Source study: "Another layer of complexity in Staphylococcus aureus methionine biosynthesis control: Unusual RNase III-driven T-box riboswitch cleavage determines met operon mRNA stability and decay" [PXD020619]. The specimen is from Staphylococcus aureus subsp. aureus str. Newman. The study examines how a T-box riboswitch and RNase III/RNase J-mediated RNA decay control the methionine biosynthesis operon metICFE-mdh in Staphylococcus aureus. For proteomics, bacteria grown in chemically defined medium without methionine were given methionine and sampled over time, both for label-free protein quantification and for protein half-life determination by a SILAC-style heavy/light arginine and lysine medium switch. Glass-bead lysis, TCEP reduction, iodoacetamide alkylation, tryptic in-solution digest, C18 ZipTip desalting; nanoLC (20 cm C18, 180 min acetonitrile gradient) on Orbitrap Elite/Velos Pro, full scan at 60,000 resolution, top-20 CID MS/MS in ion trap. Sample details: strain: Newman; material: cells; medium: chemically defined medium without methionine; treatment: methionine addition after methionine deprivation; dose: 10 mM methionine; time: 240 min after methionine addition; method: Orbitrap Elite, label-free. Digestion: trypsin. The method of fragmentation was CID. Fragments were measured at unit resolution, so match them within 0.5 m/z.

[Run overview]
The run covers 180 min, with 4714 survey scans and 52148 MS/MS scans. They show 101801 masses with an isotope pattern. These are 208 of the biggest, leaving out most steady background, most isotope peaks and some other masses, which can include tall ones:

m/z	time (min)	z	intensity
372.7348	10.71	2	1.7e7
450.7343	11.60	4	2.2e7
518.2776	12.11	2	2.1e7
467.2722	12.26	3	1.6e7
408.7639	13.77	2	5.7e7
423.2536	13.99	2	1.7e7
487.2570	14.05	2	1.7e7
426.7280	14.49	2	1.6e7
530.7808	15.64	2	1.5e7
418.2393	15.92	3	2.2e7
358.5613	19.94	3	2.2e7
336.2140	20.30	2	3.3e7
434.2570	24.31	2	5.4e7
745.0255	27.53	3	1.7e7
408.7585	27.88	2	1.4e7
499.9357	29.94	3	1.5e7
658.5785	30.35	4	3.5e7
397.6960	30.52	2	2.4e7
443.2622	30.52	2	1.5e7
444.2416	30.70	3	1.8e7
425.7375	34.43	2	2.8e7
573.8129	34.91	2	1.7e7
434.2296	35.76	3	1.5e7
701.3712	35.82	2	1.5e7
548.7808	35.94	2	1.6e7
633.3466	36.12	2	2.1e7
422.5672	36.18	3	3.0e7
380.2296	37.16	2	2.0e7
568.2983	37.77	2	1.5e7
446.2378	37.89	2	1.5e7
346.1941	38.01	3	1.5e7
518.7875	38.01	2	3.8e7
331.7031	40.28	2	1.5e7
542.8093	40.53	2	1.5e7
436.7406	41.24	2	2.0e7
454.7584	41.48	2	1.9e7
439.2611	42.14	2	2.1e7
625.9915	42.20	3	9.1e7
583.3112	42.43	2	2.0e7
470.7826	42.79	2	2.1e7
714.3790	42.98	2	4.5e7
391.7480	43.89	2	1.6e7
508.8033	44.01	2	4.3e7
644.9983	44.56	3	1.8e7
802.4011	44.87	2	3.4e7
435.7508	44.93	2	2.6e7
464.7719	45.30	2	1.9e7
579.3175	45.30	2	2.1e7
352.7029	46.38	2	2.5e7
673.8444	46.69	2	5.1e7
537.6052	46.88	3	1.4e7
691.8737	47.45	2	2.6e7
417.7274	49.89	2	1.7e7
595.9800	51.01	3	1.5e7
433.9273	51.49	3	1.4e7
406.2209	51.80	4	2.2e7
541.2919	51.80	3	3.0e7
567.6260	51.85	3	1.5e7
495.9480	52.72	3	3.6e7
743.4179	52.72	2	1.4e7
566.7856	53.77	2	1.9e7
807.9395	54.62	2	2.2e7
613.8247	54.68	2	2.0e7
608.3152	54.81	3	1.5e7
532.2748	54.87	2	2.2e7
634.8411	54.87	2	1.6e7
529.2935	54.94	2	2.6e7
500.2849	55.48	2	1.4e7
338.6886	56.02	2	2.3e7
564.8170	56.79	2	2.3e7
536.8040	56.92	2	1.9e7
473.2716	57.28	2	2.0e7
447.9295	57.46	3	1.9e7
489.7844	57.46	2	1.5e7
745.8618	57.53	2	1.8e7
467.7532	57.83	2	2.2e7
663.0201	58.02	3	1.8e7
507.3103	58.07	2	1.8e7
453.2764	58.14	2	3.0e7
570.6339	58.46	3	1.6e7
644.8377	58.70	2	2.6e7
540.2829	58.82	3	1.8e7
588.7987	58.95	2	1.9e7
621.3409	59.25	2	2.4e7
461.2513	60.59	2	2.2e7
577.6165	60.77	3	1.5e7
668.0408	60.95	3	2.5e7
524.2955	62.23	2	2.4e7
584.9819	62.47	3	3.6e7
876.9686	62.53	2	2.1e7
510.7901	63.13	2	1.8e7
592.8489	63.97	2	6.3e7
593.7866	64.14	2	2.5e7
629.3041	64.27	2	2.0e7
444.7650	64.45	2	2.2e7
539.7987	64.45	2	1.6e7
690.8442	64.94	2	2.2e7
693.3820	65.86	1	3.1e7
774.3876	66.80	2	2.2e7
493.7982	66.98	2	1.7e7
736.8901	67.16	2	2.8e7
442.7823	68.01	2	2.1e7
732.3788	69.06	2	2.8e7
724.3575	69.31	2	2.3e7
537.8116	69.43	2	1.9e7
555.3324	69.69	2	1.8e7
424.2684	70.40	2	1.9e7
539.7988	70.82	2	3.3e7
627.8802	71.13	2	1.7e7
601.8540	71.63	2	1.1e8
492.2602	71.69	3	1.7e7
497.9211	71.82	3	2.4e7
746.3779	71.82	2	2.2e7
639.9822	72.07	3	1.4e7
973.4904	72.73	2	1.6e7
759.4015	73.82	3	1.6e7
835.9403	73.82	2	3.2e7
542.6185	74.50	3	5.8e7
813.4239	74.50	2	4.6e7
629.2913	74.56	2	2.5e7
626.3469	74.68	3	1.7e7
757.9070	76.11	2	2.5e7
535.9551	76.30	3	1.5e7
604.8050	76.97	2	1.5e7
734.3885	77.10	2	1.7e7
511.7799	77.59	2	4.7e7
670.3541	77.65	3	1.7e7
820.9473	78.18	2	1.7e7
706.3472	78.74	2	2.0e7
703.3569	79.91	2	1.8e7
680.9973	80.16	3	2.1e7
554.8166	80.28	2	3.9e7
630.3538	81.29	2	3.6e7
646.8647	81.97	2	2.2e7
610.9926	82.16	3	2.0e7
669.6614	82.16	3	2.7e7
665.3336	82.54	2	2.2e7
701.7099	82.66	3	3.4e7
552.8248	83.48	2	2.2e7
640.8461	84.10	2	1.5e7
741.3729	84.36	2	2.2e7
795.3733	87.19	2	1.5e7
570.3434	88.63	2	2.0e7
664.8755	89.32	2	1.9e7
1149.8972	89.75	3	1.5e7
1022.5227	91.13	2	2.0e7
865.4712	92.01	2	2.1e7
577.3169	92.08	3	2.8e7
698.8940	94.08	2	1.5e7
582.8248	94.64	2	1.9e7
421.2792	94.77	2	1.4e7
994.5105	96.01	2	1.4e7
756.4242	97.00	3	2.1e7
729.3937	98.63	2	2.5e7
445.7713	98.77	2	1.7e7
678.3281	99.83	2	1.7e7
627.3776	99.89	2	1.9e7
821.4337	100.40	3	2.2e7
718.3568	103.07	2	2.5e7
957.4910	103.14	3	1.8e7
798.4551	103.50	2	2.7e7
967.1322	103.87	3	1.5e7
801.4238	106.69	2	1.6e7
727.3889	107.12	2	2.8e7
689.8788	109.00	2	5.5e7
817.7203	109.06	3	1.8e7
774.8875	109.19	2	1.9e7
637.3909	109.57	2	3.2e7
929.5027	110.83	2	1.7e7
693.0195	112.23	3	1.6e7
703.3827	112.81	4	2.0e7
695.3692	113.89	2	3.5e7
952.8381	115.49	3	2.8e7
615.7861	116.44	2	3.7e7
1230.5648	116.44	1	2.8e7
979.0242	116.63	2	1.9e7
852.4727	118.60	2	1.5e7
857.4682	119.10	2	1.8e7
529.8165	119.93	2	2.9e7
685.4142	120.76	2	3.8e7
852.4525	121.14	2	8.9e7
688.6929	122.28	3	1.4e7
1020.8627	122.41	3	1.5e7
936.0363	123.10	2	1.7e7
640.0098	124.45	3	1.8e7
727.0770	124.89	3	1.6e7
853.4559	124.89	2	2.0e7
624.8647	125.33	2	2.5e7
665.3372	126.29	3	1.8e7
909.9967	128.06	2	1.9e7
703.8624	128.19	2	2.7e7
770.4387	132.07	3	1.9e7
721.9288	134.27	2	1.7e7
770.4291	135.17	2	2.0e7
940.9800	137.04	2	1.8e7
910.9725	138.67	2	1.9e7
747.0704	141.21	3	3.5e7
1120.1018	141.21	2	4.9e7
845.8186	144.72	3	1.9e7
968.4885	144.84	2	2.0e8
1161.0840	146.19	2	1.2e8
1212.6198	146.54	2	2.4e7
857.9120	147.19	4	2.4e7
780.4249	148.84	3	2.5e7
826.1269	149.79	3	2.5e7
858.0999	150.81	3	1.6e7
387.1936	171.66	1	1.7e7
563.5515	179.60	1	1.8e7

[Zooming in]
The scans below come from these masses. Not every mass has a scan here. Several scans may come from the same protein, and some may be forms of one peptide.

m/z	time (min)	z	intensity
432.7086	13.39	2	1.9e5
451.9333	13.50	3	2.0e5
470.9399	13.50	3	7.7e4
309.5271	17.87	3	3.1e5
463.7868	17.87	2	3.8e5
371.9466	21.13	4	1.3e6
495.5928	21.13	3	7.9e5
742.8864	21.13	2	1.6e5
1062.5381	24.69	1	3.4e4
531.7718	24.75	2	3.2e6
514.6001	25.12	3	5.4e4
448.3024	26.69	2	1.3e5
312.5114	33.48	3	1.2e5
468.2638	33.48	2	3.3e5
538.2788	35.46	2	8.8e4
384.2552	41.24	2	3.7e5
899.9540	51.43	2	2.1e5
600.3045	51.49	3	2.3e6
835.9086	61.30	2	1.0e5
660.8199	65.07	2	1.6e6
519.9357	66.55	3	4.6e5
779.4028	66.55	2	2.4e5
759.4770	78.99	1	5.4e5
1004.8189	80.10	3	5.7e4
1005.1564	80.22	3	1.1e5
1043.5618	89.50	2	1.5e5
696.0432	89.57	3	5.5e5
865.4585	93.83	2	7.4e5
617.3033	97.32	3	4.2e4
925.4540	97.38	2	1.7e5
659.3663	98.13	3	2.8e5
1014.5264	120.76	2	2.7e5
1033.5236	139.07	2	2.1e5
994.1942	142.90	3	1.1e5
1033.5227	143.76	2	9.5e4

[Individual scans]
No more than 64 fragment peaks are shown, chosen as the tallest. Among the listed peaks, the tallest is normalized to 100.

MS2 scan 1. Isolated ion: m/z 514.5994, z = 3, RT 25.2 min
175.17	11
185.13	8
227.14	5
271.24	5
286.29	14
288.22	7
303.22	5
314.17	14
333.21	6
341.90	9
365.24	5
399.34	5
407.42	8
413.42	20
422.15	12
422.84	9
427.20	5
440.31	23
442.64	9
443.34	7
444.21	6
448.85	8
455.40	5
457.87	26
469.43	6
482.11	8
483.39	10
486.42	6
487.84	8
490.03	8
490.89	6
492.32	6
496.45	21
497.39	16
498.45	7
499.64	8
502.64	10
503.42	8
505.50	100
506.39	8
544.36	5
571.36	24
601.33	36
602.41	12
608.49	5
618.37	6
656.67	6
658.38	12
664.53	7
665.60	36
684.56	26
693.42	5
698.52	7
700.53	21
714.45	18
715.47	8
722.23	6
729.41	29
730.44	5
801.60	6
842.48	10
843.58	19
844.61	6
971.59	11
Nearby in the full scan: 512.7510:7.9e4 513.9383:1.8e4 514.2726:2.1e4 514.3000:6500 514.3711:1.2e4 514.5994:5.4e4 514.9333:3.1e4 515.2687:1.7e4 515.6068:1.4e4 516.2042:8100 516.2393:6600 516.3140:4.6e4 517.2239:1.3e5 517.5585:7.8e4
Best match: [+57.0215]-SLRDEALEMHKR (confidence 0.40); alternatively SLRDE[+57.0215]ALEMHKR (confidence 0.15); alternatively SLRD[+57.0215]EALEMHKR (confidence 0.10); alternatively none of these (confidence 0.35)
Fragment annotation for the leading candidate:
m/z 175.17: y1
m/z 286.29: y4 2+ or y2-NH3
m/z 303.22: y2
m/z 365.24: b6 2+
m/z 407.42: y6 2+
m/z 440.31: y3
m/z 486.42: b8 2+
m/z 571.36: y4
m/z 658.38: b5
m/z 684.56: b11 2+
m/z 700.53: y5
m/z 729.41: b6
m/z 730.44: b6 M+1
m/z 842.48: b7
m/z 971.59: b8

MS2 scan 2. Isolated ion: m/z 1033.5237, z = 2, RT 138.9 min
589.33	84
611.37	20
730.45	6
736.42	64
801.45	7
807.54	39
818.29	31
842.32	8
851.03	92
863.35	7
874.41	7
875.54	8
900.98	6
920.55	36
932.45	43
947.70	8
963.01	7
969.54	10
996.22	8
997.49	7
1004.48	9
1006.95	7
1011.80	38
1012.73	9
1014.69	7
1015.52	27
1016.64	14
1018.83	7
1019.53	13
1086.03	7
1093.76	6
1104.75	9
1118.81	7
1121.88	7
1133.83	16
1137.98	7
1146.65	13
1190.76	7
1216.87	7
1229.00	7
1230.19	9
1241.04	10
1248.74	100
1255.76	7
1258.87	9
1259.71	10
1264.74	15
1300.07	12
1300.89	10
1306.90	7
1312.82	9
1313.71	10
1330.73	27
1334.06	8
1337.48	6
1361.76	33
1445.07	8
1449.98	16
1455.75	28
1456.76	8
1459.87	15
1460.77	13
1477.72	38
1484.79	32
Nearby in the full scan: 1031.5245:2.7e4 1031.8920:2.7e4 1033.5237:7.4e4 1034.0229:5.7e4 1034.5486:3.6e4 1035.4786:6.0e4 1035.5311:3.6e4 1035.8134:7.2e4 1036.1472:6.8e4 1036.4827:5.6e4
Best match: SDYPNQIN[+0.9840]NVLAFPGIFR (confidence 0.95)
Fragment annotation:
m/z 589.33: y5
m/z 736.42: y6
m/z 801.45: b7-NH3
m/z 807.54: y7
m/z 818.29: b7
m/z 851.03: y15 2+
m/z 920.55: y8
m/z 932.45: y16 2+
m/z 1019.53: y9
m/z 1133.83: y10
m/z 1146.65: b10
m/z 1248.74: y11
m/z 1259.71: b11
m/z 1313.71: b12-NH3
m/z 1330.73: b12
m/z 1361.76: y12
m/z 1477.72: b13

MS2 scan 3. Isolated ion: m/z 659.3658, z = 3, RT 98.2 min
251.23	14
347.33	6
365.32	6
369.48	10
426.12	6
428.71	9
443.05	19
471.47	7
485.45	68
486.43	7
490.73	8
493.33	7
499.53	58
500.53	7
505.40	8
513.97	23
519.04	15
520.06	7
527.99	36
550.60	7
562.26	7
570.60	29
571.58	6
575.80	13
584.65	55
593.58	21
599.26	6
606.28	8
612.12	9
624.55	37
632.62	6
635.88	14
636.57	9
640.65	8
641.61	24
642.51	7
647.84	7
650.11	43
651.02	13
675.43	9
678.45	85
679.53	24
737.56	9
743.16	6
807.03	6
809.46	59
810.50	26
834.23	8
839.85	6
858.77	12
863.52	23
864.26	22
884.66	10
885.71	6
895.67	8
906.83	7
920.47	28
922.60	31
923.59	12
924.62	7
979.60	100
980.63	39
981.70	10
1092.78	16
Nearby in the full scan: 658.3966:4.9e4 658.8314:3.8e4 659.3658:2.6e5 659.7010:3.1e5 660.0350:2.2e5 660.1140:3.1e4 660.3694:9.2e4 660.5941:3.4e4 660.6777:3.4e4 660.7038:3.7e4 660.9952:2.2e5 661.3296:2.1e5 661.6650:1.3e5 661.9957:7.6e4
Best match: HLNKPFFIGIMPIASYK (confidence 0.99)
Fragment annotation:
m/z 251.23: b2
m/z 347.33: b3-H2O
m/z 365.32: b3
m/z 369.48: b6 2+
m/z 443.05: b7 2+
m/z 493.33: b4
m/z 499.53: b8 2+
m/z 519.04: b9-H2O 2+
m/z 527.99: b9 2+
m/z 584.65: b10 2+
m/z 650.11: b11 2+
m/z 678.45: y6
m/z 679.53: y6 M+1
m/z 737.56: b6
m/z 809.46: y7
m/z 810.50: y7 M+1
m/z 834.23: b15 2+
m/z 863.52: y15 2+
m/z 884.66: b7
m/z 885.71: b7 M+1
m/z 920.47: y16 2+
m/z 922.60: y8
m/z 923.59: y8 M+1
m/z 979.60: y9
m/z 980.63: y9 M+1
m/z 1092.78: y10

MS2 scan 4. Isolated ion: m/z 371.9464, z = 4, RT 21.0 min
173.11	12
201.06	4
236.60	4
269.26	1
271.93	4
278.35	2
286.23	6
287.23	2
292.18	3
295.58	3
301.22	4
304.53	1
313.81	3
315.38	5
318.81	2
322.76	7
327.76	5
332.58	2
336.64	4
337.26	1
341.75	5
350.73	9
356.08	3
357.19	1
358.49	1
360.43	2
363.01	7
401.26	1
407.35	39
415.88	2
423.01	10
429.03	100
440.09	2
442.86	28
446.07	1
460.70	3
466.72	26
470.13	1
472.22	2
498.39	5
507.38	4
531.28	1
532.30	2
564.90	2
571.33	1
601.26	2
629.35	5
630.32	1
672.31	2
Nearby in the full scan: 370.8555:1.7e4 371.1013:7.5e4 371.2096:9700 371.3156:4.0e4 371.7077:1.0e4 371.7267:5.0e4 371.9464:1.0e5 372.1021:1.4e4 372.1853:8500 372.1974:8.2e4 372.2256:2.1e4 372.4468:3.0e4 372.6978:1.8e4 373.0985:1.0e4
Best match: SLRDEALEMHKR (confidence 0.99)
Fragment annotation:
m/z 173.11: a2
m/z 201.06: b2
m/z 336.64: b6 2+
m/z 350.73: y5 2+
m/z 407.35: y6 2+
m/z 423.01: y10-H2O 3+ or y3-NH3
m/z 429.03: y10 3+
m/z 442.86: y7 2+
m/z 466.72: y11 3+
m/z 507.38: y8 2+
m/z 601.26: b5
m/z 672.31: b6

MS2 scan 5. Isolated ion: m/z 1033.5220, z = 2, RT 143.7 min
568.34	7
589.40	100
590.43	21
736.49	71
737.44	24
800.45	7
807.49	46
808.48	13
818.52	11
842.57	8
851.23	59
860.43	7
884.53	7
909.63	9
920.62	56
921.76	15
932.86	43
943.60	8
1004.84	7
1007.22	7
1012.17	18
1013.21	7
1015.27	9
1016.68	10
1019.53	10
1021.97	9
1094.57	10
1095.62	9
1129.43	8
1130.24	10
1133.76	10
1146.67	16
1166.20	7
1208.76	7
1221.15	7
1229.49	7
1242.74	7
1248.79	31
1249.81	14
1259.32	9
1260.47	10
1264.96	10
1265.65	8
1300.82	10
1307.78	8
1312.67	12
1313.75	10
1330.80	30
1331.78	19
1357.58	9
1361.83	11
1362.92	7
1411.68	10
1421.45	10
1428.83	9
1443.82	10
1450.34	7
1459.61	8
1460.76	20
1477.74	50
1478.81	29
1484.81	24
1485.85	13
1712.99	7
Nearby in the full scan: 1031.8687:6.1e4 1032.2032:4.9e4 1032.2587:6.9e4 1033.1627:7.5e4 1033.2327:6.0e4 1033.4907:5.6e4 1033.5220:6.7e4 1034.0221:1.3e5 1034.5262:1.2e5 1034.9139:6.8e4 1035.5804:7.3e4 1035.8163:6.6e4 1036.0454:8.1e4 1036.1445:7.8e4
Same precursor as scan 2, but 5 min later. Recurring here: scan 2's y6, y7, y8, y10, y11, y12, y15 2+ and y16 2+.
Best match: SDYPNQIN[+0.9840]NVLAFPGIFR (confidence 0.95)
Fragment annotation:
m/z 589.40: y5
m/z 590.43: y5 M+1
m/z 736.49: y6
m/z 737.44: y6 M+1
m/z 800.45: b7-H2O
m/z 807.49: y7
m/z 808.48: y7 M+1
m/z 818.52: b7
m/z 851.23: y15 2+
m/z 920.62: y8
m/z 921.76: y8 M+1
m/z 932.86: y16 2+
m/z 1019.53: y9 or a9
m/z 1133.76: y10
m/z 1146.67: b10
m/z 1242.74: b11-NH3
m/z 1248.79: y11
m/z 1249.81: y11 M+1
m/z 1312.67: b12-H2O
m/z 1313.75: b12-H2O M+1
m/z 1330.80: b12
m/z 1331.78: b12 M+1
m/z 1361.83: y12
m/z 1362.92: y12 M+1
m/z 1459.61: b13-H2O
m/z 1460.76: b13-NH3
m/z 1477.74: b13
m/z 1478.81: b13 M+1

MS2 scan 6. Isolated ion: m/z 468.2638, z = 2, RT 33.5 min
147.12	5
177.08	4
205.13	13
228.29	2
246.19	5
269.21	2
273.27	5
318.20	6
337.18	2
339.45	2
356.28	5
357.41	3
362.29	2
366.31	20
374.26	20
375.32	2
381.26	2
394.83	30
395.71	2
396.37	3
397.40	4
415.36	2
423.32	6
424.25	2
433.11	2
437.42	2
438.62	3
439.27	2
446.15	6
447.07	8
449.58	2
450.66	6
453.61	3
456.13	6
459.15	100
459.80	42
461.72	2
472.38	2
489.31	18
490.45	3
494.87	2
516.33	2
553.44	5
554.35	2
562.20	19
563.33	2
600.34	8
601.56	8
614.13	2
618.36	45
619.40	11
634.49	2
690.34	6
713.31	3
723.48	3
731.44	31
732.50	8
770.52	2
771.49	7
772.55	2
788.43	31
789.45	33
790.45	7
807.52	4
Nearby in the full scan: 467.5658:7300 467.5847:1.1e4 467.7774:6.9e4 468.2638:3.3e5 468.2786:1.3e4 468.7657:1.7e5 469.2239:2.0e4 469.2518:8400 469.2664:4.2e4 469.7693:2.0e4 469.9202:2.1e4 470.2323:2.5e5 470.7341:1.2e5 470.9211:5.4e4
Best match: FGLEDKVK (confidence 0.99)
Fragment annotation:
m/z 147.12: y1
m/z 177.08: a2
m/z 205.13: b2
m/z 246.19: y2
m/z 318.20: b3
m/z 356.28: y3-H2O
m/z 366.31: y6 2+
m/z 374.26: y3
m/z 375.32: y3 M+1
m/z 394.83: y7 2+
m/z 459.15: prec-H2O 2+
m/z 472.38: y4-NH3
m/z 489.31: y4
m/z 490.45: y4 M+1
m/z 562.20: b5
m/z 563.33: b5 M+1
m/z 600.34: y5-H2O
m/z 618.36: y5
m/z 619.40: y5 M+1
m/z 690.34: b6
m/z 731.44: y6
m/z 732.50: y6 M+1
m/z 770.52: y7-H2O
m/z 788.43: y7
m/z 789.45: b7
m/z 790.45: b7 M+1

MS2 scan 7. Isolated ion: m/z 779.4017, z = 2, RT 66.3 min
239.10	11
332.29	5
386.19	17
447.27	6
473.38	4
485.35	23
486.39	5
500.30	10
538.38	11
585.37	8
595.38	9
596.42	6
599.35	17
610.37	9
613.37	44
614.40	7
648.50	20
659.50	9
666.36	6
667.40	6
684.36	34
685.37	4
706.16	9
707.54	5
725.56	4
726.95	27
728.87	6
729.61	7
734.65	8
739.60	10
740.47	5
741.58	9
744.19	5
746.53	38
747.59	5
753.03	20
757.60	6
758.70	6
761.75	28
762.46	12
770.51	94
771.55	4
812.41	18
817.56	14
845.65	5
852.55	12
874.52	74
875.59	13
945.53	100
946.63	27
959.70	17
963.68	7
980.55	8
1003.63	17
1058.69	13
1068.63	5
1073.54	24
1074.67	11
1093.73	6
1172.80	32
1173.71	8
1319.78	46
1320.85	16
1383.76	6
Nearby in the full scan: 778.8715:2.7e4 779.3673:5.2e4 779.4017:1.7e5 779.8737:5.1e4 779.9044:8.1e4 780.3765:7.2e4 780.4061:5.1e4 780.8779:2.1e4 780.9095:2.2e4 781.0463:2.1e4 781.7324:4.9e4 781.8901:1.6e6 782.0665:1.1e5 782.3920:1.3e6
Best match: THFNIAGAFNPNVR (confidence 0.99)
Fragment annotation:
m/z 239.10: b2
m/z 386.19: b3
m/z 473.38: y9 2+
m/z 485.35: y4
m/z 486.39: y4 M+1
m/z 500.30: b4
m/z 585.37: a5
m/z 595.38: b5-H2O
m/z 599.35: y5
m/z 613.37: b5
m/z 614.40: b5 M+1
m/z 666.36: b6-H2O
m/z 667.40: b6-NH3
m/z 684.36: b6
m/z 685.37: b6 M+1
m/z 728.87: y13 2+
m/z 741.58: b7
m/z 746.53: y6
m/z 747.59: y6 M+1
m/z 770.51: prec-H2O 2+
m/z 812.41: b8
m/z 817.56: y7
m/z 874.52: y8
m/z 875.59: y8 M+1
m/z 945.53: y9
m/z 946.63: y9 M+1
m/z 1058.69: y10
m/z 1073.54: b10
m/z 1074.67: b10 M+1
m/z 1172.80: y11
m/z 1173.71: y11 M+1
m/z 1319.78: y12
m/z 1320.85: y12 M+1
m/z 1383.76: b13

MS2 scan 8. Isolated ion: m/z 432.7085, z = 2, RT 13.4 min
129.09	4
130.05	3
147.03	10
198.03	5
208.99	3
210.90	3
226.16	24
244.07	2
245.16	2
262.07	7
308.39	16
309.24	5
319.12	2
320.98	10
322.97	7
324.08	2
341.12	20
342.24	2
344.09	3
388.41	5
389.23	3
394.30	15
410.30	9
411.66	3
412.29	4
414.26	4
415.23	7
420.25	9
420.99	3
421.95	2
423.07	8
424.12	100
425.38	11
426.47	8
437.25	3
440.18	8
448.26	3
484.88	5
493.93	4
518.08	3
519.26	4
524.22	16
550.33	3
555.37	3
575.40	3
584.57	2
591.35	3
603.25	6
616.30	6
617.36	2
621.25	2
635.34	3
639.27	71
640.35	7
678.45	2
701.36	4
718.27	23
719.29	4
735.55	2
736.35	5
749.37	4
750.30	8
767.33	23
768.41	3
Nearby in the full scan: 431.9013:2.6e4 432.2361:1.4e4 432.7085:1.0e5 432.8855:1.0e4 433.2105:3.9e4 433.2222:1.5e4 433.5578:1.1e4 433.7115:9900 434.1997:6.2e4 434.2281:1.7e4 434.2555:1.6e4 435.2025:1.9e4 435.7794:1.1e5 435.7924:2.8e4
Best match: PQDVYDK (confidence 0.99)
Fragment annotation:
m/z 129.09: y1-H2O
m/z 147.03: y1
m/z 198.03: a2
m/z 208.99: b2-NH3
m/z 226.16: b2
m/z 244.07: y2-H2O
m/z 262.07: y2
m/z 341.12: b3
m/z 424.12: prec-H2O 2+
m/z 440.18: b4
m/z 524.22: y4
m/z 603.25: b5
m/z 621.25: y5-H2O
m/z 639.27: y5
m/z 640.35: y5 M+1
m/z 718.27: b6
m/z 719.29: b6 M+1
m/z 749.37: y6-H2O
m/z 750.30: y6-NH3
m/z 767.33: y6
m/z 768.41: y6 M+1

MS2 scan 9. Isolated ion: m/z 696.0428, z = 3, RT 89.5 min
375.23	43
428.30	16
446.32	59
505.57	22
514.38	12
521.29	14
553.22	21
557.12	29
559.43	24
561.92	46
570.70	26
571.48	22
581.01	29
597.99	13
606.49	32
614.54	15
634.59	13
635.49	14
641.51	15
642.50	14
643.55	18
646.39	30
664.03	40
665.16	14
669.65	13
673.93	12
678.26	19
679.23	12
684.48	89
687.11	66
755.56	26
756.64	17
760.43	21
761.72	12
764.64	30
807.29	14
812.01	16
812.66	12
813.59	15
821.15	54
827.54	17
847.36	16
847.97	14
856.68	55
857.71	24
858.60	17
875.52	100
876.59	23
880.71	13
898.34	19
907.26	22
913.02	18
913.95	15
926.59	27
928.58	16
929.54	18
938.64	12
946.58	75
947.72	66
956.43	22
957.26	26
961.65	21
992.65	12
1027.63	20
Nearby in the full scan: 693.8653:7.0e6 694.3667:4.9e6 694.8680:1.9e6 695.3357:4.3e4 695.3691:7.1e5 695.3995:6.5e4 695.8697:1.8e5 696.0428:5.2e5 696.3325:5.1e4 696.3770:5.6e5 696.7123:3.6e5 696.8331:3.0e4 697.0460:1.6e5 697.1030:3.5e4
Best match: LDKANVDAVTLADNSLATVR (confidence 0.99)
Fragment annotation:
m/z 375.23: y3
m/z 428.30: b4
m/z 446.32: y4
m/z 514.38: b10 2+ or a5
m/z 559.43: y5
m/z 561.92: b11-H2O 2+
m/z 581.01: y11 2+
m/z 606.49: b12 2+
m/z 641.51: b6
m/z 646.39: y6
m/z 664.03: b13 2+
m/z 760.43: y7
m/z 764.64: b15 2+
m/z 821.15: b16 2+
m/z 827.54: b8
m/z 856.68: b17 2+
m/z 875.52: y8
m/z 876.59: y8 M+1
m/z 907.26: b18 2+
m/z 926.59: b9
m/z 928.58: y9-H2O
m/z 929.54: y18 2+ or y9-NH3
m/z 946.58: y9
m/z 1027.63: b10

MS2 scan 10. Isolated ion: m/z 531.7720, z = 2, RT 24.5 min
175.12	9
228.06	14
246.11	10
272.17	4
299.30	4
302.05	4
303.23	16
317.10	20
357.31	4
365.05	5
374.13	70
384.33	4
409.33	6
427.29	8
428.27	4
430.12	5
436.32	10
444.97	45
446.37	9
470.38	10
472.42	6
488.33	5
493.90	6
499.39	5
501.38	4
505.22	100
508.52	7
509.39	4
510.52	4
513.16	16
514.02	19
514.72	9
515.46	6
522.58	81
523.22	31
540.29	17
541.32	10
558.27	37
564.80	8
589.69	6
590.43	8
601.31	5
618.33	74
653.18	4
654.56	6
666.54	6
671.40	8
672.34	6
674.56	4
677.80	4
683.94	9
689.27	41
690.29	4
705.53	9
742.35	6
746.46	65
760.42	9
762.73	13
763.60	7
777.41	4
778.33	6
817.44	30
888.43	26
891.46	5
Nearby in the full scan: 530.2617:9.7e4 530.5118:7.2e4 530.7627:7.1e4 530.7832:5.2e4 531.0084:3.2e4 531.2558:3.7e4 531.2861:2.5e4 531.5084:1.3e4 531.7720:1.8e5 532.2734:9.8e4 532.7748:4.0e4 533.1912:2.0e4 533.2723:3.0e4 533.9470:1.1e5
Best match: SSAAQIMAQR (confidence 0.99)
Fragment annotation:
m/z 175.12: y1 or b2
m/z 228.06: b3-H2O
m/z 246.11: b3
m/z 303.23: y2
m/z 317.10: b4
m/z 374.13: y3
m/z 409.33: y7 2+
m/z 444.97: y8 2+
m/z 505.22: y4
m/z 522.58: prec-H2O 2+
m/z 540.29: b6-H2O
m/z 558.27: b6
m/z 601.31: y5-NH3
m/z 618.33: y5
m/z 689.27: b7
m/z 690.29: b7 M+1
m/z 742.35: b8-H2O
m/z 746.46: y6
m/z 760.42: b8
m/z 817.44: y7
m/z 888.43: y8 or b9

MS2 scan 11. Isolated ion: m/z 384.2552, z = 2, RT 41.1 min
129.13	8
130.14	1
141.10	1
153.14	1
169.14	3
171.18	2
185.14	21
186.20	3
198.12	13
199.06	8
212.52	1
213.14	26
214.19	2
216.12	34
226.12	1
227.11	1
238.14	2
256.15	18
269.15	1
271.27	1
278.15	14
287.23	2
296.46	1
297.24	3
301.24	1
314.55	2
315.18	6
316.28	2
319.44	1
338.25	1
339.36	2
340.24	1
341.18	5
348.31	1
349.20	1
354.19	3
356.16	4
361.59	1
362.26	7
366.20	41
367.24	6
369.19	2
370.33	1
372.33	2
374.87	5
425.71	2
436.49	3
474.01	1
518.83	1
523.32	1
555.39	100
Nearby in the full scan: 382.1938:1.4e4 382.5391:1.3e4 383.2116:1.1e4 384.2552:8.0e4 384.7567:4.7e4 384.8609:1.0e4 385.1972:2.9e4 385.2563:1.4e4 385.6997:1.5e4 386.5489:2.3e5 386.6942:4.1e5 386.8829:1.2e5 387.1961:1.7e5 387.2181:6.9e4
Best match: unassigned

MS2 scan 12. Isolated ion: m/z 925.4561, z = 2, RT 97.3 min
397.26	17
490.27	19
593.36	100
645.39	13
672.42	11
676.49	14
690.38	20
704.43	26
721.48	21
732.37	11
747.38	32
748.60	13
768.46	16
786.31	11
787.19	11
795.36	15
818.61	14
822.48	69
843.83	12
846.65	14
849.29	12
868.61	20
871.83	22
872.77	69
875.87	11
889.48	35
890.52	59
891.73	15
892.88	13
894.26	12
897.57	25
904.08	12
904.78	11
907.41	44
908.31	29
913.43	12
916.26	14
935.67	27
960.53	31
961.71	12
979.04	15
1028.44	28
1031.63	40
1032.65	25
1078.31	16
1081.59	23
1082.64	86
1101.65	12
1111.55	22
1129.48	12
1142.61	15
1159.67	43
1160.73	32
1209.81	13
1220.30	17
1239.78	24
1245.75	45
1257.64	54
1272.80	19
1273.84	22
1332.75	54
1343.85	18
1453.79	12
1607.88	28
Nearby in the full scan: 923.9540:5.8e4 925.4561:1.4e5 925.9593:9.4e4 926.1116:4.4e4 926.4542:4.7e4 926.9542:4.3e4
Best match: IESGMSYFITQPVYSK (confidence 0.99)
Fragment annotation:
m/z 397.26: y3
m/z 490.27: a5
m/z 593.36: y5
m/z 704.43: y6-NH3
m/z 721.48: y6
m/z 732.37: y12 2+
m/z 768.46: b7
m/z 822.48: y7
m/z 935.67: y8
m/z 1028.44: b9
m/z 1082.64: y9
m/z 1111.55: b10-H2O
m/z 1129.48: b10
m/z 1245.75: y10
m/z 1257.64: b11
m/z 1332.75: y11
m/z 1453.79: b13
m/z 1607.88: y14

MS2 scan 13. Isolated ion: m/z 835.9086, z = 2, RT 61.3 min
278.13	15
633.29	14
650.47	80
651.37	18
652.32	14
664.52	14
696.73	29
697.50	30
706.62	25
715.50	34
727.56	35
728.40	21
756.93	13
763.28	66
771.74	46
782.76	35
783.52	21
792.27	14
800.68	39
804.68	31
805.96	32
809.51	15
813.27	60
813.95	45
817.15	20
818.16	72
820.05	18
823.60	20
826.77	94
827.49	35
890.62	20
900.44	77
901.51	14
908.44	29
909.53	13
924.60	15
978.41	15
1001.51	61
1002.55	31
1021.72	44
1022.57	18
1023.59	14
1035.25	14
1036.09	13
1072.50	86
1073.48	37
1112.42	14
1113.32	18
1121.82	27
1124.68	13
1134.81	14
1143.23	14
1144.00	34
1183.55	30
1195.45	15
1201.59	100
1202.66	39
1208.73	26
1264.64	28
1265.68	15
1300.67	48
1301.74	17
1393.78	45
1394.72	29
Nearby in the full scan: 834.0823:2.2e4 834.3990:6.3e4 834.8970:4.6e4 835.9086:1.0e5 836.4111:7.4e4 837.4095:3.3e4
Best match: GALEVEATHINEEMK (confidence 0.99)
Fragment annotation:
m/z 278.13: y2
m/z 650.47: y5
m/z 651.37: y5 M+1
m/z 697.50: b13 2+
m/z 715.50: y12 2+
m/z 763.28: y6
m/z 826.77: prec-H2O 2+
m/z 890.62: b9-H2O
m/z 900.44: y7
m/z 901.51: y7 M+1
m/z 908.44: b9
m/z 909.53: b9 M+1
m/z 1001.51: y8
m/z 1002.55: y8 M+1
m/z 1021.72: b10
m/z 1022.57: b10 M+1
m/z 1072.50: y9
m/z 1073.48: y9 M+1
m/z 1183.55: y10-H2O
m/z 1201.59: y10
m/z 1202.66: y10 M+1
m/z 1264.64: b12
m/z 1265.68: b12 M+1
m/z 1300.67: y11
m/z 1301.74: y11 M+1
m/z 1393.78: b13
m/z 1394.72: b13 M+1

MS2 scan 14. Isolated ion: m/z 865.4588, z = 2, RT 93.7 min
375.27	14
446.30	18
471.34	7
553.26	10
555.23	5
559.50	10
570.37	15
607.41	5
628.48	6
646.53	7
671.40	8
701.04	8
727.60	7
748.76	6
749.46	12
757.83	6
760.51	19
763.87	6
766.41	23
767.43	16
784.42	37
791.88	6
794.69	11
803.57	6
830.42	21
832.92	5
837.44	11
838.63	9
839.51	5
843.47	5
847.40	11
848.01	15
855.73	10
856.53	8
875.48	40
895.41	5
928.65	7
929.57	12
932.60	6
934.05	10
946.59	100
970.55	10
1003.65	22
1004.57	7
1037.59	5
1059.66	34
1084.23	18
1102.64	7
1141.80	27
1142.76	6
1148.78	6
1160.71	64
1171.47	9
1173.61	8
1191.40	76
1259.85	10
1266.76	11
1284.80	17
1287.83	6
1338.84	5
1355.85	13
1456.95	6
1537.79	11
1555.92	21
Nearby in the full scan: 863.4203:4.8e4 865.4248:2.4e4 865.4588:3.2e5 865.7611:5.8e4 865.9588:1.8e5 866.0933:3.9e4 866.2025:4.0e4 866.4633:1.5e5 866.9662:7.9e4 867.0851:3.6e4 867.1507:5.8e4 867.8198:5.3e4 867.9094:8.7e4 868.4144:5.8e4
Against scan 9, this peptide measures about 356.20 Da lighter. The peaks in common include scan 9's y3, y4, y5, y6, y7, y8 and y9. Moved by the same mass: scan 9's b8 to 471.34 (b5 here), b9 to 570.37 (b6 here), b10 to 671.40 (b7 here).
Best match: ANVDAVTLADNSLATVR (confidence 0.99)
Fragment annotation:
m/z 375.27: y3
m/z 446.30: y4
m/z 471.34: b5
m/z 553.26: b6-NH3
m/z 559.50: y5
m/z 570.37: b6
m/z 628.48: y6-H2O
m/z 646.53: y6
m/z 671.40: b7
m/z 760.51: y7
m/z 766.41: b8-H2O
m/z 784.42: b8
m/z 837.44: b9-H2O
m/z 875.48: y8
m/z 928.65: y9-H2O
m/z 929.57: y9-NH3
m/z 946.59: y9
m/z 970.55: b10
m/z 1059.66: y10
m/z 1160.71: y11
m/z 1259.85: y12
m/z 1266.76: b13-H2O
m/z 1284.80: b13
m/z 1338.84: b14-NH3
m/z 1355.85: b14
m/z 1456.95: b15
m/z 1537.79: b16-H2O
m/z 1555.92: b16

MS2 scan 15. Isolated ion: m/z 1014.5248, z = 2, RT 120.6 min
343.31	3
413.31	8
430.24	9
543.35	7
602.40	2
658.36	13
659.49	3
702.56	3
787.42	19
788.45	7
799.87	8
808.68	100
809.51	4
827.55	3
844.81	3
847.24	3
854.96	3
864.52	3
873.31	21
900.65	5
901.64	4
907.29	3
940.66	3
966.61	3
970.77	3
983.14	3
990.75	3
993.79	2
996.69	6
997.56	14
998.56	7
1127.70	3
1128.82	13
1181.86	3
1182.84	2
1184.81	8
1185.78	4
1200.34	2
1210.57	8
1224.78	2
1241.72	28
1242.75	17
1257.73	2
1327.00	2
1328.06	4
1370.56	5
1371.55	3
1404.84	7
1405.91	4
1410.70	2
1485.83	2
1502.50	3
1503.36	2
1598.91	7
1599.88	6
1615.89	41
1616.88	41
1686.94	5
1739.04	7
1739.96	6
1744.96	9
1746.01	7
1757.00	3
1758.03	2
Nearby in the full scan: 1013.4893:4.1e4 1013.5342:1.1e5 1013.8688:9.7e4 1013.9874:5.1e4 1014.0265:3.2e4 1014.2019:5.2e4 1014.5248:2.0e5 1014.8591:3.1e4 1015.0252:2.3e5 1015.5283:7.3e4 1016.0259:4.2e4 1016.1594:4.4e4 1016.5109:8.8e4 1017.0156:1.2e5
Best match: [+57.0215]-LLEPNYGGINLEDISAPR (confidence 0.70); alternatively none of these (confidence 0.30)
Fragment annotation:
m/z 343.31: y3
m/z 430.24: y4
m/z 543.35: y5
m/z 658.36: y6
m/z 659.49: y6 M+1
m/z 787.42: y7 or b6
m/z 808.68: y15 2+
m/z 827.55: b7-NH3
m/z 873.31: y16 2+
m/z 900.65: y8
m/z 997.56: b9-NH3 or y9-NH3
m/z 1127.70: y10
m/z 1128.82: b10
m/z 1184.81: y11
m/z 1185.78: y11 M+1
m/z 1241.72: y12 or b11
m/z 1404.84: y13
m/z 1405.91: y13 M+1
m/z 1485.83: b13
m/z 1598.91: b14
m/z 1599.88: b14 M+1
m/z 1615.89: y15
m/z 1616.88: y15 M+1
m/z 1739.04: b16-H2O
m/z 1744.96: y16
m/z 1746.01: y16 M+1
m/z 1757.00: b16
m/z 1758.03: b16 M+1

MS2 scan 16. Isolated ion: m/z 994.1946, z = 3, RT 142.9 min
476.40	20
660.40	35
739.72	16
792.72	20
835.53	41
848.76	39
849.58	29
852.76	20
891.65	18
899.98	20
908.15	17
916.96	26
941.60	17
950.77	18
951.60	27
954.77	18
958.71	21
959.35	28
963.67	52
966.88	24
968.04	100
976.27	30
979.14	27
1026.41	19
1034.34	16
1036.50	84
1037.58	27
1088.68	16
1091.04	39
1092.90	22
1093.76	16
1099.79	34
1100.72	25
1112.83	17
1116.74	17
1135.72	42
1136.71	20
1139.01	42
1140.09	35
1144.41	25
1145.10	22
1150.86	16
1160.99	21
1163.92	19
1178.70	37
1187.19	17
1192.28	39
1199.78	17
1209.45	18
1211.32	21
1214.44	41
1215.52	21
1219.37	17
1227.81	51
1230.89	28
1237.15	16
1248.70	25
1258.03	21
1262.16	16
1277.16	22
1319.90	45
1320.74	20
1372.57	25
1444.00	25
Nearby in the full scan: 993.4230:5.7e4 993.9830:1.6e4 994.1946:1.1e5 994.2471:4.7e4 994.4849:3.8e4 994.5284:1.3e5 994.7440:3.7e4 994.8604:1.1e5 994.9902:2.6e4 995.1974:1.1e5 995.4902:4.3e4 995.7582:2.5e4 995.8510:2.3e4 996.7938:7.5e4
Best match: GNTVAVITDGTAVLGLGNIGPEASIPVMEGK (confidence 0.60); alternatively none of these (confidence 0.40)
Fragment annotation:
m/z 660.40: y6
m/z 891.65: y18 2+
m/z 1163.92: y24 2+
m/z 1199.78: b13
m/z 1214.44: y12
m/z 1215.52: y12 M+1

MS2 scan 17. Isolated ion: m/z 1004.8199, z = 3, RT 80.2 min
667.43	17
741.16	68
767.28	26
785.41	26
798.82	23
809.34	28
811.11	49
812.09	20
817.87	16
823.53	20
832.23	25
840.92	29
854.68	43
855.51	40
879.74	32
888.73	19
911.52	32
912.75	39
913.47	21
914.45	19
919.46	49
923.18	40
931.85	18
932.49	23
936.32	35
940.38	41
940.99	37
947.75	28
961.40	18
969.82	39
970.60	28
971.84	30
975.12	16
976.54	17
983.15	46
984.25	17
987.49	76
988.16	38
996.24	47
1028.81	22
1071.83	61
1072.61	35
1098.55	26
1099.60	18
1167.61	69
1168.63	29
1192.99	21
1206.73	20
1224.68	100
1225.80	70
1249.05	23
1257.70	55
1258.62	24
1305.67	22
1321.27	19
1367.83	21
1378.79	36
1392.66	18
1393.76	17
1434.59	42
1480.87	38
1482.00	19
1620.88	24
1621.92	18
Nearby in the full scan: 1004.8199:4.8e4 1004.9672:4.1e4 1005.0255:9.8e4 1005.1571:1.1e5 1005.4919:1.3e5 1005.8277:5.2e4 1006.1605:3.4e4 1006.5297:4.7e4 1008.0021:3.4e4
Best match: [+57.0215]-VTNKEELSLAYSPGVAEPC[+57.0215]KDIYEDK (confidence 0.20); alternatively VTNK[+57.0215]EELSLAYSPGVAEPC[+57.0215]KDIYEDK (confidence 0.05); alternatively none of these (confidence 0.75)
Fragment annotation for the leading candidate:
m/z 667.43: y5
m/z 811.11: y14 2+
m/z 823.53: b15 2+
m/z 854.68: y15 2+
m/z 919.46: y24 3+
m/z 936.32: y16 2+
m/z 971.84: y17 2+ or b18 2+
m/z 1071.83: y19 2+
m/z 1167.61: y9
m/z 1168.63: y9 M+1
m/z 1192.99: y21 2+
m/z 1305.67: b11
m/z 1321.27: y23 2+
m/z 1392.66: b12
m/z 1393.76: b12 M+1
m/z 1620.88: y14
m/z 1621.92: y14 M+1

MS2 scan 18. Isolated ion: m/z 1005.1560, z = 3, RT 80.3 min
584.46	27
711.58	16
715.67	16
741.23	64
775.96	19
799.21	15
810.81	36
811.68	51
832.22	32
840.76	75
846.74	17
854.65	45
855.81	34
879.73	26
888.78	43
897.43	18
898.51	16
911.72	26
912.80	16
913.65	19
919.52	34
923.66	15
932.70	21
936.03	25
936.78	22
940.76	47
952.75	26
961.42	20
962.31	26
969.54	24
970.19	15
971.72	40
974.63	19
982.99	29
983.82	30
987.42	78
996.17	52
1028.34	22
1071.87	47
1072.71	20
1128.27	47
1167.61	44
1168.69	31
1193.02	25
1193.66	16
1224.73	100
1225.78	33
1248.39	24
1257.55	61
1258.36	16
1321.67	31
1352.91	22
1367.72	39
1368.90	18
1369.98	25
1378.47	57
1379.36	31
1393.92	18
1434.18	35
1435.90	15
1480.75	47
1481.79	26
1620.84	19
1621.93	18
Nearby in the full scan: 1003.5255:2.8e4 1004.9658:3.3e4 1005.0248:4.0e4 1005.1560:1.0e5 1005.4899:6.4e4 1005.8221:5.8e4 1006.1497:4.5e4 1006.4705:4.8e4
Best match: VTNK[+58.0055]EELSLAYSPGVAEPC[+57.0215]KDIYEDK (confidence 0.35); alternatively none of these (confidence 0.65)
Fragment annotation:
m/z 584.46: y9 2+
m/z 810.81: y14 2+
m/z 854.65: y15 2+
m/z 936.03: y16 2+
m/z 971.72: y17 2+
m/z 1028.34: y18 2+
m/z 1071.87: y19 2+
m/z 1128.27: y20 2+
m/z 1167.61: y9
m/z 1168.69: y9 M+1
m/z 1193.02: y21 2+
m/z 1257.55: y22 2+
m/z 1367.72: y11
m/z 1368.90: y11 M+1
m/z 1434.18: b25 2+
m/z 1620.84: y14
m/z 1621.93: y14 M+1

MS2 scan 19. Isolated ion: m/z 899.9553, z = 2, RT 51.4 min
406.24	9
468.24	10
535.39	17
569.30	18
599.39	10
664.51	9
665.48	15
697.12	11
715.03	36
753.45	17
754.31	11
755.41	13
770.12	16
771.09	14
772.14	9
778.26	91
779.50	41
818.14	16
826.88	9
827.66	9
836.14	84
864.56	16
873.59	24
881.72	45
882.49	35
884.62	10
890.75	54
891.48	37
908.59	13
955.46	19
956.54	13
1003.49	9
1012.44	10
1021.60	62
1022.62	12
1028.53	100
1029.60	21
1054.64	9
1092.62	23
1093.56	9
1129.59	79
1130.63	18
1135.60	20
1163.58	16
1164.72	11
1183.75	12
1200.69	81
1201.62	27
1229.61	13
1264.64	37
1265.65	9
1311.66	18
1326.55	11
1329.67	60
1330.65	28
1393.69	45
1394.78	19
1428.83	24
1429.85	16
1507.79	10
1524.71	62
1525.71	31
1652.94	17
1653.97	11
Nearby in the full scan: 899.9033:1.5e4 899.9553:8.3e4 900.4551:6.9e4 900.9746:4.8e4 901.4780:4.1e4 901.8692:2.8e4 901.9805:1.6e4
Compared with scan 13, the neutral mass is about 128.09 Da heavier. Recurring here: that scan's b9, b10, b12 and b13. Moved by the same mass: that scan's y2 to 406.24 (y3 here), y5 to 778.26 (y6 here), y7 to 1028.53 (y8 here), y8 to 1129.59 (y9 here), y9 to 1200.69 (y10 here).
Best match: GALEVEATHINEEMKK (confidence 0.99)
Fragment annotation:
m/z 406.24: y3
m/z 535.39: y4
m/z 599.39: b6
m/z 665.48: y11 2+
m/z 715.03: y12 2+
m/z 753.45: b8-H2O
m/z 778.26: y6
m/z 826.88: b15 2+ or y14-H2O 2+
m/z 836.14: y14 2+
m/z 890.75: prec-H2O 2+
m/z 908.59: b9
m/z 1003.49: b10-H2O
m/z 1021.60: b10
m/z 1022.62: b10 M+1
m/z 1028.53: y8
m/z 1029.60: y8 M+1
m/z 1129.59: y9
m/z 1130.63: y9 M+1
m/z 1135.60: b11
m/z 1200.69: y10
m/z 1201.62: y10 M+1
m/z 1264.64: b12
m/z 1265.65: b12 M+1
m/z 1311.66: y11-H2O
m/z 1329.67: y11
m/z 1330.65: y11 M+1
m/z 1393.69: b13
m/z 1394.78: b13 M+1
m/z 1428.83: y12
m/z 1429.85: y12 M+1
m/z 1507.79: b14-NH3
m/z 1524.71: b14
m/z 1525.71: b14 M+1
m/z 1652.94: b15 or y14-H2O

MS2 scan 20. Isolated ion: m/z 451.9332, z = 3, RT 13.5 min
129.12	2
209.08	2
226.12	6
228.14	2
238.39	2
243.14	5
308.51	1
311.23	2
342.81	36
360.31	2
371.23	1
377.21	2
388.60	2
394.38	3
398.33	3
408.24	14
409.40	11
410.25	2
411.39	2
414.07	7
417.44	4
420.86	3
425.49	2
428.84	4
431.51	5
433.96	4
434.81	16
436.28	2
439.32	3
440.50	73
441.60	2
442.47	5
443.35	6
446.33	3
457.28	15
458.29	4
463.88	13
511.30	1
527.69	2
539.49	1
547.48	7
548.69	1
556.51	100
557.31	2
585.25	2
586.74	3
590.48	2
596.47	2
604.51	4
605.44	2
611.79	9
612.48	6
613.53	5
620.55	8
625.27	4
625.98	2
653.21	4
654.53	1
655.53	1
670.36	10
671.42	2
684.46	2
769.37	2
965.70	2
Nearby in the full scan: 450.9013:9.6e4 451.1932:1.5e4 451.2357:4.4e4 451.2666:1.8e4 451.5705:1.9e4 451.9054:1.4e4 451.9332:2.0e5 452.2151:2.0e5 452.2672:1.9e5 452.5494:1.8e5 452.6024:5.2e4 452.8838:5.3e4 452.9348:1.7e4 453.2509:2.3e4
Best match: NQGKLEVKPNVK (confidence 0.99)
Fragment annotation:
m/z 226.12: b2-NH3
m/z 243.14: b2
m/z 342.81: y6 2+
m/z 439.32: y4-H2O
m/z 440.50: b8-H2O 2+
m/z 457.28: y4
m/z 458.29: y4 M+1
m/z 463.88: y8 2+
m/z 556.51: y10 2+
m/z 585.25: y5
m/z 604.51: b11 2+
m/z 611.79: y11-H2O 2+ or y11-NH3 2+
m/z 620.55: y11 2+
m/z 670.36: b6
m/z 671.42: b6 M+1
m/z 684.46: y6
m/z 769.37: b7

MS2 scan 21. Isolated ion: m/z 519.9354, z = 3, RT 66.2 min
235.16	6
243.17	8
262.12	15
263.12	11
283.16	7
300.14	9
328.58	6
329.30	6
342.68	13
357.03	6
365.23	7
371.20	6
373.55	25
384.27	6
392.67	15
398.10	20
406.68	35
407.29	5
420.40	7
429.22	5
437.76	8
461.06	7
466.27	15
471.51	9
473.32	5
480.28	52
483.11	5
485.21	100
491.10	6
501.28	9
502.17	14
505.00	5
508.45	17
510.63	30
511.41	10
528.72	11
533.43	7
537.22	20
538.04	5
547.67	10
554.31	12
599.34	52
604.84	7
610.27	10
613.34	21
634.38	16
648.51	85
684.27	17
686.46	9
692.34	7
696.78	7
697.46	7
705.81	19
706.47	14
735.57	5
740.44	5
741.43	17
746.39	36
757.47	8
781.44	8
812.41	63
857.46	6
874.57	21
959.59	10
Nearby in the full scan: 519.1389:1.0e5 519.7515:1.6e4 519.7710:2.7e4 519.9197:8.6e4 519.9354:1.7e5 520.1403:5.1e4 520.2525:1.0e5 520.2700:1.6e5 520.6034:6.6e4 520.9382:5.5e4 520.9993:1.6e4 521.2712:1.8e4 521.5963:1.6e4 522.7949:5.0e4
Same neutral mass as scan 7, at another charge and at about the same time. Recurring here: that scan's b6, b7, b8, y4, y5, y6, y8 and y9 2+.
Best match: THFNIAGAFNPNVR (confidence 0.99)
Fragment annotation:
m/z 243.17: y4 2+
m/z 300.14: y5 2+
m/z 342.68: b6 2+
m/z 406.68: b8 2+
m/z 437.76: y8 2+
m/z 473.32: y9 2+
m/z 480.28: b9 2+
m/z 485.21: y4
m/z 528.72: b10-NH3 2+ or b10-H2O 2+
m/z 537.22: b10 2+
m/z 599.34: y5
m/z 613.34: b5
m/z 684.27: b6
m/z 692.34: b13 2+
m/z 741.43: b7
m/z 746.39: y6
m/z 812.41: b8
m/z 857.46: y8-NH3
m/z 874.57: y8
m/z 959.59: b9

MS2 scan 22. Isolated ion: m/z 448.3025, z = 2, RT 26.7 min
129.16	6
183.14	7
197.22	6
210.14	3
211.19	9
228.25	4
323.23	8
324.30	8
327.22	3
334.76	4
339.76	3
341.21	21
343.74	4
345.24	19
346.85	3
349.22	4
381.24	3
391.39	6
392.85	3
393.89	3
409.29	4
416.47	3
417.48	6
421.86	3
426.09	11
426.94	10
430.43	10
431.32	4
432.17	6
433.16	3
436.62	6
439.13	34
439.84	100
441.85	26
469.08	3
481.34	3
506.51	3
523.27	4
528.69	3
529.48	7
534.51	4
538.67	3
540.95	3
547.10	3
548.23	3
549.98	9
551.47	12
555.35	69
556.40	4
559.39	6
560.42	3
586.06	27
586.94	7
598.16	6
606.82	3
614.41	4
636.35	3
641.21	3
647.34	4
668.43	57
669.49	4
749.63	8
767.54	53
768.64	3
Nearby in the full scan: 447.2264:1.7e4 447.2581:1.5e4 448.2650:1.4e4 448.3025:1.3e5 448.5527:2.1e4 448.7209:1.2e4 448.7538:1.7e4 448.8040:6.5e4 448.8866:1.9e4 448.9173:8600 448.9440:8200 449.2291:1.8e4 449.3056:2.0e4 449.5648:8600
Best match: KVIPIPTK (confidence 0.99)
Fragment annotation:
m/z 129.16: y1-H2O
m/z 210.14: b2-H2O
m/z 211.19: b2-NH3
m/z 228.25: b2
m/z 323.23: b3-H2O
m/z 324.30: b3-NH3
m/z 327.22: y3-H2O
m/z 341.21: b3
m/z 345.24: y3
m/z 439.13: prec-H2O 2+
m/z 551.47: b5
m/z 555.35: y5
m/z 556.40: y5 M+1
m/z 668.43: y6
m/z 669.49: y6 M+1
m/z 749.63: b7
m/z 767.54: y7
m/z 768.64: y7 M+1

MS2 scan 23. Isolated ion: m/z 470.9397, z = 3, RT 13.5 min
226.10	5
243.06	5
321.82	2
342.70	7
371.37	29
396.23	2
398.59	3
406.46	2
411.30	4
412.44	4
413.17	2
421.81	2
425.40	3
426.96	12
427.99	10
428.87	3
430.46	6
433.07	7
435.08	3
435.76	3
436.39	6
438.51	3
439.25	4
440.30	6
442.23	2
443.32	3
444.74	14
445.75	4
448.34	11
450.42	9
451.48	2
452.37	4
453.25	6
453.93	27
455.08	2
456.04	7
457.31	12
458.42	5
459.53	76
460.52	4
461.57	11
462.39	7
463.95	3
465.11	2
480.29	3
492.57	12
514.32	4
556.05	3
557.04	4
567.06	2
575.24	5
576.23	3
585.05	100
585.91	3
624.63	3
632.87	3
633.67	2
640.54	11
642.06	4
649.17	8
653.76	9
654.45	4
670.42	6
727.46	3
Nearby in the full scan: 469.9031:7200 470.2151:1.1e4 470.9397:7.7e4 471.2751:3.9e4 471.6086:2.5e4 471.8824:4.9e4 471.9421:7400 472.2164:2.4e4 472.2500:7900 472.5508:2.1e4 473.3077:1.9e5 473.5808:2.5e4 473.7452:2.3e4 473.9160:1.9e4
Compared with scan 20, this peptide measures about 57.02 Da heavier. The peaks in common include scan 20's b2, b6 and y4. Moved by the same mass, divided by the ion's charge: that scan's y8 2+ to 492.57, y10 2+ to 585.05.
Best match: NQGKLEVK[+57.0215]PNVK (confidence 0.75); alternatively none of these (confidence 0.25)
Fragment annotation:
m/z 243.06: b2
m/z 371.37: y6 2+ or y9 3+
m/z 426.96: y7-H2O 2+ or y11-H2O 3+
m/z 457.31: y4
m/z 492.57: y8 2+
m/z 585.05: y10 2+
m/z 670.42: b6

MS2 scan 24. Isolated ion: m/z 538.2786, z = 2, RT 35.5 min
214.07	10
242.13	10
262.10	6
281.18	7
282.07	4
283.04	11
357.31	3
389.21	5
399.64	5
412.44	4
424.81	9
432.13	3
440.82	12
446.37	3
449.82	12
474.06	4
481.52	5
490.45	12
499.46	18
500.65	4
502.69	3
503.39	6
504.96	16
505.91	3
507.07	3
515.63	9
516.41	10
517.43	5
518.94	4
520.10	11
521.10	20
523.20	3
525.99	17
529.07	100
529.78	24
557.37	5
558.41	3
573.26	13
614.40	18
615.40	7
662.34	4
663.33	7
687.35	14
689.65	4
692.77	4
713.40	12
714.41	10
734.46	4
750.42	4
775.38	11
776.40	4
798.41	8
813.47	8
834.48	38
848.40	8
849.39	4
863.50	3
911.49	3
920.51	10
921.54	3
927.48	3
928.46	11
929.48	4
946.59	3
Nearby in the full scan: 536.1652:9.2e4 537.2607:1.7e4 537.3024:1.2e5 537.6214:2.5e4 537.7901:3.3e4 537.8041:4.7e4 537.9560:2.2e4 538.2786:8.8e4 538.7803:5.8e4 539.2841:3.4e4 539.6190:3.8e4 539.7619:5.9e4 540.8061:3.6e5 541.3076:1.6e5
Best match: [+57.0215]-ALFNPSQNK (confidence 0.65); alternatively none of these (confidence 0.35)
Fragment annotation:
m/z 214.07: a2
m/z 242.13: b2
m/z 503.39: b4
m/z 529.07: prec-H2O 2+
m/z 573.26: y5
m/z 687.35: y6 or b6
m/z 798.41: b7-NH3
m/z 834.48: y7
m/z 911.49: b8-H2O

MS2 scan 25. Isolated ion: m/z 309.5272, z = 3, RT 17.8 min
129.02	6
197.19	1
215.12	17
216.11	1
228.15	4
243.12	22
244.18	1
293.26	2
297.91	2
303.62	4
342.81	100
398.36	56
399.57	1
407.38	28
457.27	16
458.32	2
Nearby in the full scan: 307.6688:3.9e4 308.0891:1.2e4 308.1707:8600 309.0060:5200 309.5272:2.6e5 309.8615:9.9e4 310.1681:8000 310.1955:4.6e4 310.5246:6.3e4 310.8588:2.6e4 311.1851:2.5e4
Compared with scan 20, the neutral mass is about 427.22 Da lighter. Shared peaks include scan 20's y4 and y6 2+. Moved by the same mass, divided by the ion's charge: scan 20's b6 to 243.12 (b2 here), y11 2+ to 407.38 (y7 2+ here).
Best match: LEVKPNVK (confidence 0.99)
Fragment annotation:
m/z 129.02: y1-H2O
m/z 215.12: a2
m/z 228.15: y2-H2O
m/z 243.12: b2
m/z 293.26: y5 2+
m/z 303.62: prec-H2O 3+
m/z 342.81: y6 2+
m/z 398.36: y7-H2O 2+
m/z 407.38: y7 2+
m/z 457.27: y4
m/z 458.32: y4 M+1

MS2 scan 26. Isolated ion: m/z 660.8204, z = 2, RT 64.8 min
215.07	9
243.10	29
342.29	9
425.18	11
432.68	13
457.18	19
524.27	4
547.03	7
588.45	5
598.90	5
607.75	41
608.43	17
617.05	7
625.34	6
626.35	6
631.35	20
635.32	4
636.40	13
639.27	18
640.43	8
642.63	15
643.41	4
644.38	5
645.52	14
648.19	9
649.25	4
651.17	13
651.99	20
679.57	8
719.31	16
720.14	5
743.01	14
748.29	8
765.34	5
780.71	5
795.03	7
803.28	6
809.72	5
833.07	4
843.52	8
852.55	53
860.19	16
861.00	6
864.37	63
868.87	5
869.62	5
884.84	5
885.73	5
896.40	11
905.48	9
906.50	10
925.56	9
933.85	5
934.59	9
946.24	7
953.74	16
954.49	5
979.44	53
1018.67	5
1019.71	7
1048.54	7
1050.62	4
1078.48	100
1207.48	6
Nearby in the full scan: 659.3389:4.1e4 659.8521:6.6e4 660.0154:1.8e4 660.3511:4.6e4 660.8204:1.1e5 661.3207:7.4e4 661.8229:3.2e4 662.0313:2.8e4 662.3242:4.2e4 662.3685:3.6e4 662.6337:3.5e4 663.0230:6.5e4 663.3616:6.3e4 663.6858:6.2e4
Against scan 8, the neutral mass is about 456.22 Da heavier. Recurring here: that scan's y4 and y5. Shifted by that mass: scan 8's b4 to 896.40 (b8 here).
Best match: IEVDPQDVYDK (confidence 0.99)
Fragment annotation:
m/z 215.07: a2
m/z 243.10: b2
m/z 342.29: b3
m/z 425.18: y3
m/z 432.68: y7 2+
m/z 457.18: b4
m/z 524.27: y4
m/z 639.27: y5
m/z 640.43: y5 M+1
m/z 651.99: prec-H2O 2+
m/z 864.37: y7
m/z 896.40: b8
m/z 979.44: y8
m/z 1078.48: y9
m/z 1207.48: y10

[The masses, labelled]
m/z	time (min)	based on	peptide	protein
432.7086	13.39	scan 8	PQDVYDK	maeB
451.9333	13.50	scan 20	NQGKLEVKPNVK	maeB
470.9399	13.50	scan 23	NQGKLEVK[+57.0215]PNVK (uncertain)	maeB, if the peptide is right
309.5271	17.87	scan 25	LEVKPNVK	maeB
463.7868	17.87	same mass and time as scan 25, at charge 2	LEVKPNVK	maeB
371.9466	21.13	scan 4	SLRDEALEMHKR	maeB
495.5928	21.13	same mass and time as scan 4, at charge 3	SLRDEALEMHKR	maeB
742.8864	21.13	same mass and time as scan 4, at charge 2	SLRDEALEMHKR	maeB
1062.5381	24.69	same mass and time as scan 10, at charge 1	SSAAQIMAQR	isaA
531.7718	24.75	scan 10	SSAAQIMAQR	isaA
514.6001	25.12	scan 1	[+57.0215]-SLRDEALEMHKR (only a guess)	maeB, if the peptide is right
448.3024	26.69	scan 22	KVIPIPTK	metH
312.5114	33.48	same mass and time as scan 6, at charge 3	FGLEDKVK	metH
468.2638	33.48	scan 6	FGLEDKVK	metH
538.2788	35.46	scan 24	[+57.0215]-ALFNPSQNK (uncertain)	metH, if the peptide is right
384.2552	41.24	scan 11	not assigned	-
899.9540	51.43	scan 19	GALEVEATHINEEMKK	maeB
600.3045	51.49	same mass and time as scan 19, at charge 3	GALEVEATHINEEMKK	maeB
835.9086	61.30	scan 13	GALEVEATHINEEMK	maeB
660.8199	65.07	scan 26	IEVDPQDVYDK	maeB
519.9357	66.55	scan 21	THFNIAGAFNPNVR	metH
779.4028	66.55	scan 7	THFNIAGAFNPNVR	metH
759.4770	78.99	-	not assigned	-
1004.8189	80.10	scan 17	[+57.0215]-VTNKEELSLAYSPGVAEPC[+57.0215]KDIYEDK (only a guess)	maeB, if the peptide is right
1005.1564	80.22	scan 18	VTNK[+58.0055]EELSLAYSPGVAEPC[+57.0215]KDIYEDK (only a guess)	maeB, if the peptide is right
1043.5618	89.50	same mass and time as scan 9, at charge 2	LDKANVDAVTLADNSLATVR	metH
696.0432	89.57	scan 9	LDKANVDAVTLADNSLATVR	metH
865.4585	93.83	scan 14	ANVDAVTLADNSLATVR	metH
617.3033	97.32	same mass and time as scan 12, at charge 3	IESGMSYFITQPVYSK	metH
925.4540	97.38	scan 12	IESGMSYFITQPVYSK	metH
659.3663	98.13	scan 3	HLNKPFFIGIMPIASYK	metH
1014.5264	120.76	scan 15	[+57.0215]-LLEPNYGGINLEDISAPR (uncertain)	maeB, if the peptide is right
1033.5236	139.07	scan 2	SDYPNQIN[+0.9840]NVLAFPGIFR	maeB
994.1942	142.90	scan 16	GNTVAVITDGTAVLGLGNIGPEASIPVMEGK (uncertain)	maeB, if the peptide is right
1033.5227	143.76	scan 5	SDYPNQIN[+0.9840]NVLAFPGIFR	maeB

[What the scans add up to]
- Scans 2, 4, 5, 8, 13, 19, 20, 25 and 26: 8 peptides of NADP-dependent malic enzyme, malate dehydrogenase (maeB, A0A0H3K8Z1). These scans cover residues 2-25, 309-342 and 391-401 of its 409 residues. Scans 1, 15, 16, 17, 18 and 23 may belong here too.
- Scans 3, 6, 7, 9, 12, 14, 21 and 22: 7 peptides of 5-methyltetrahydrofolate-homocysteine methyltransferase (metH, A0A0H3KAS5). These scans cover residues 73-80, 292-299, 345-364, 460-473, 486-501 and 513-529 of its 613 residues. Scan 24 may belong here too.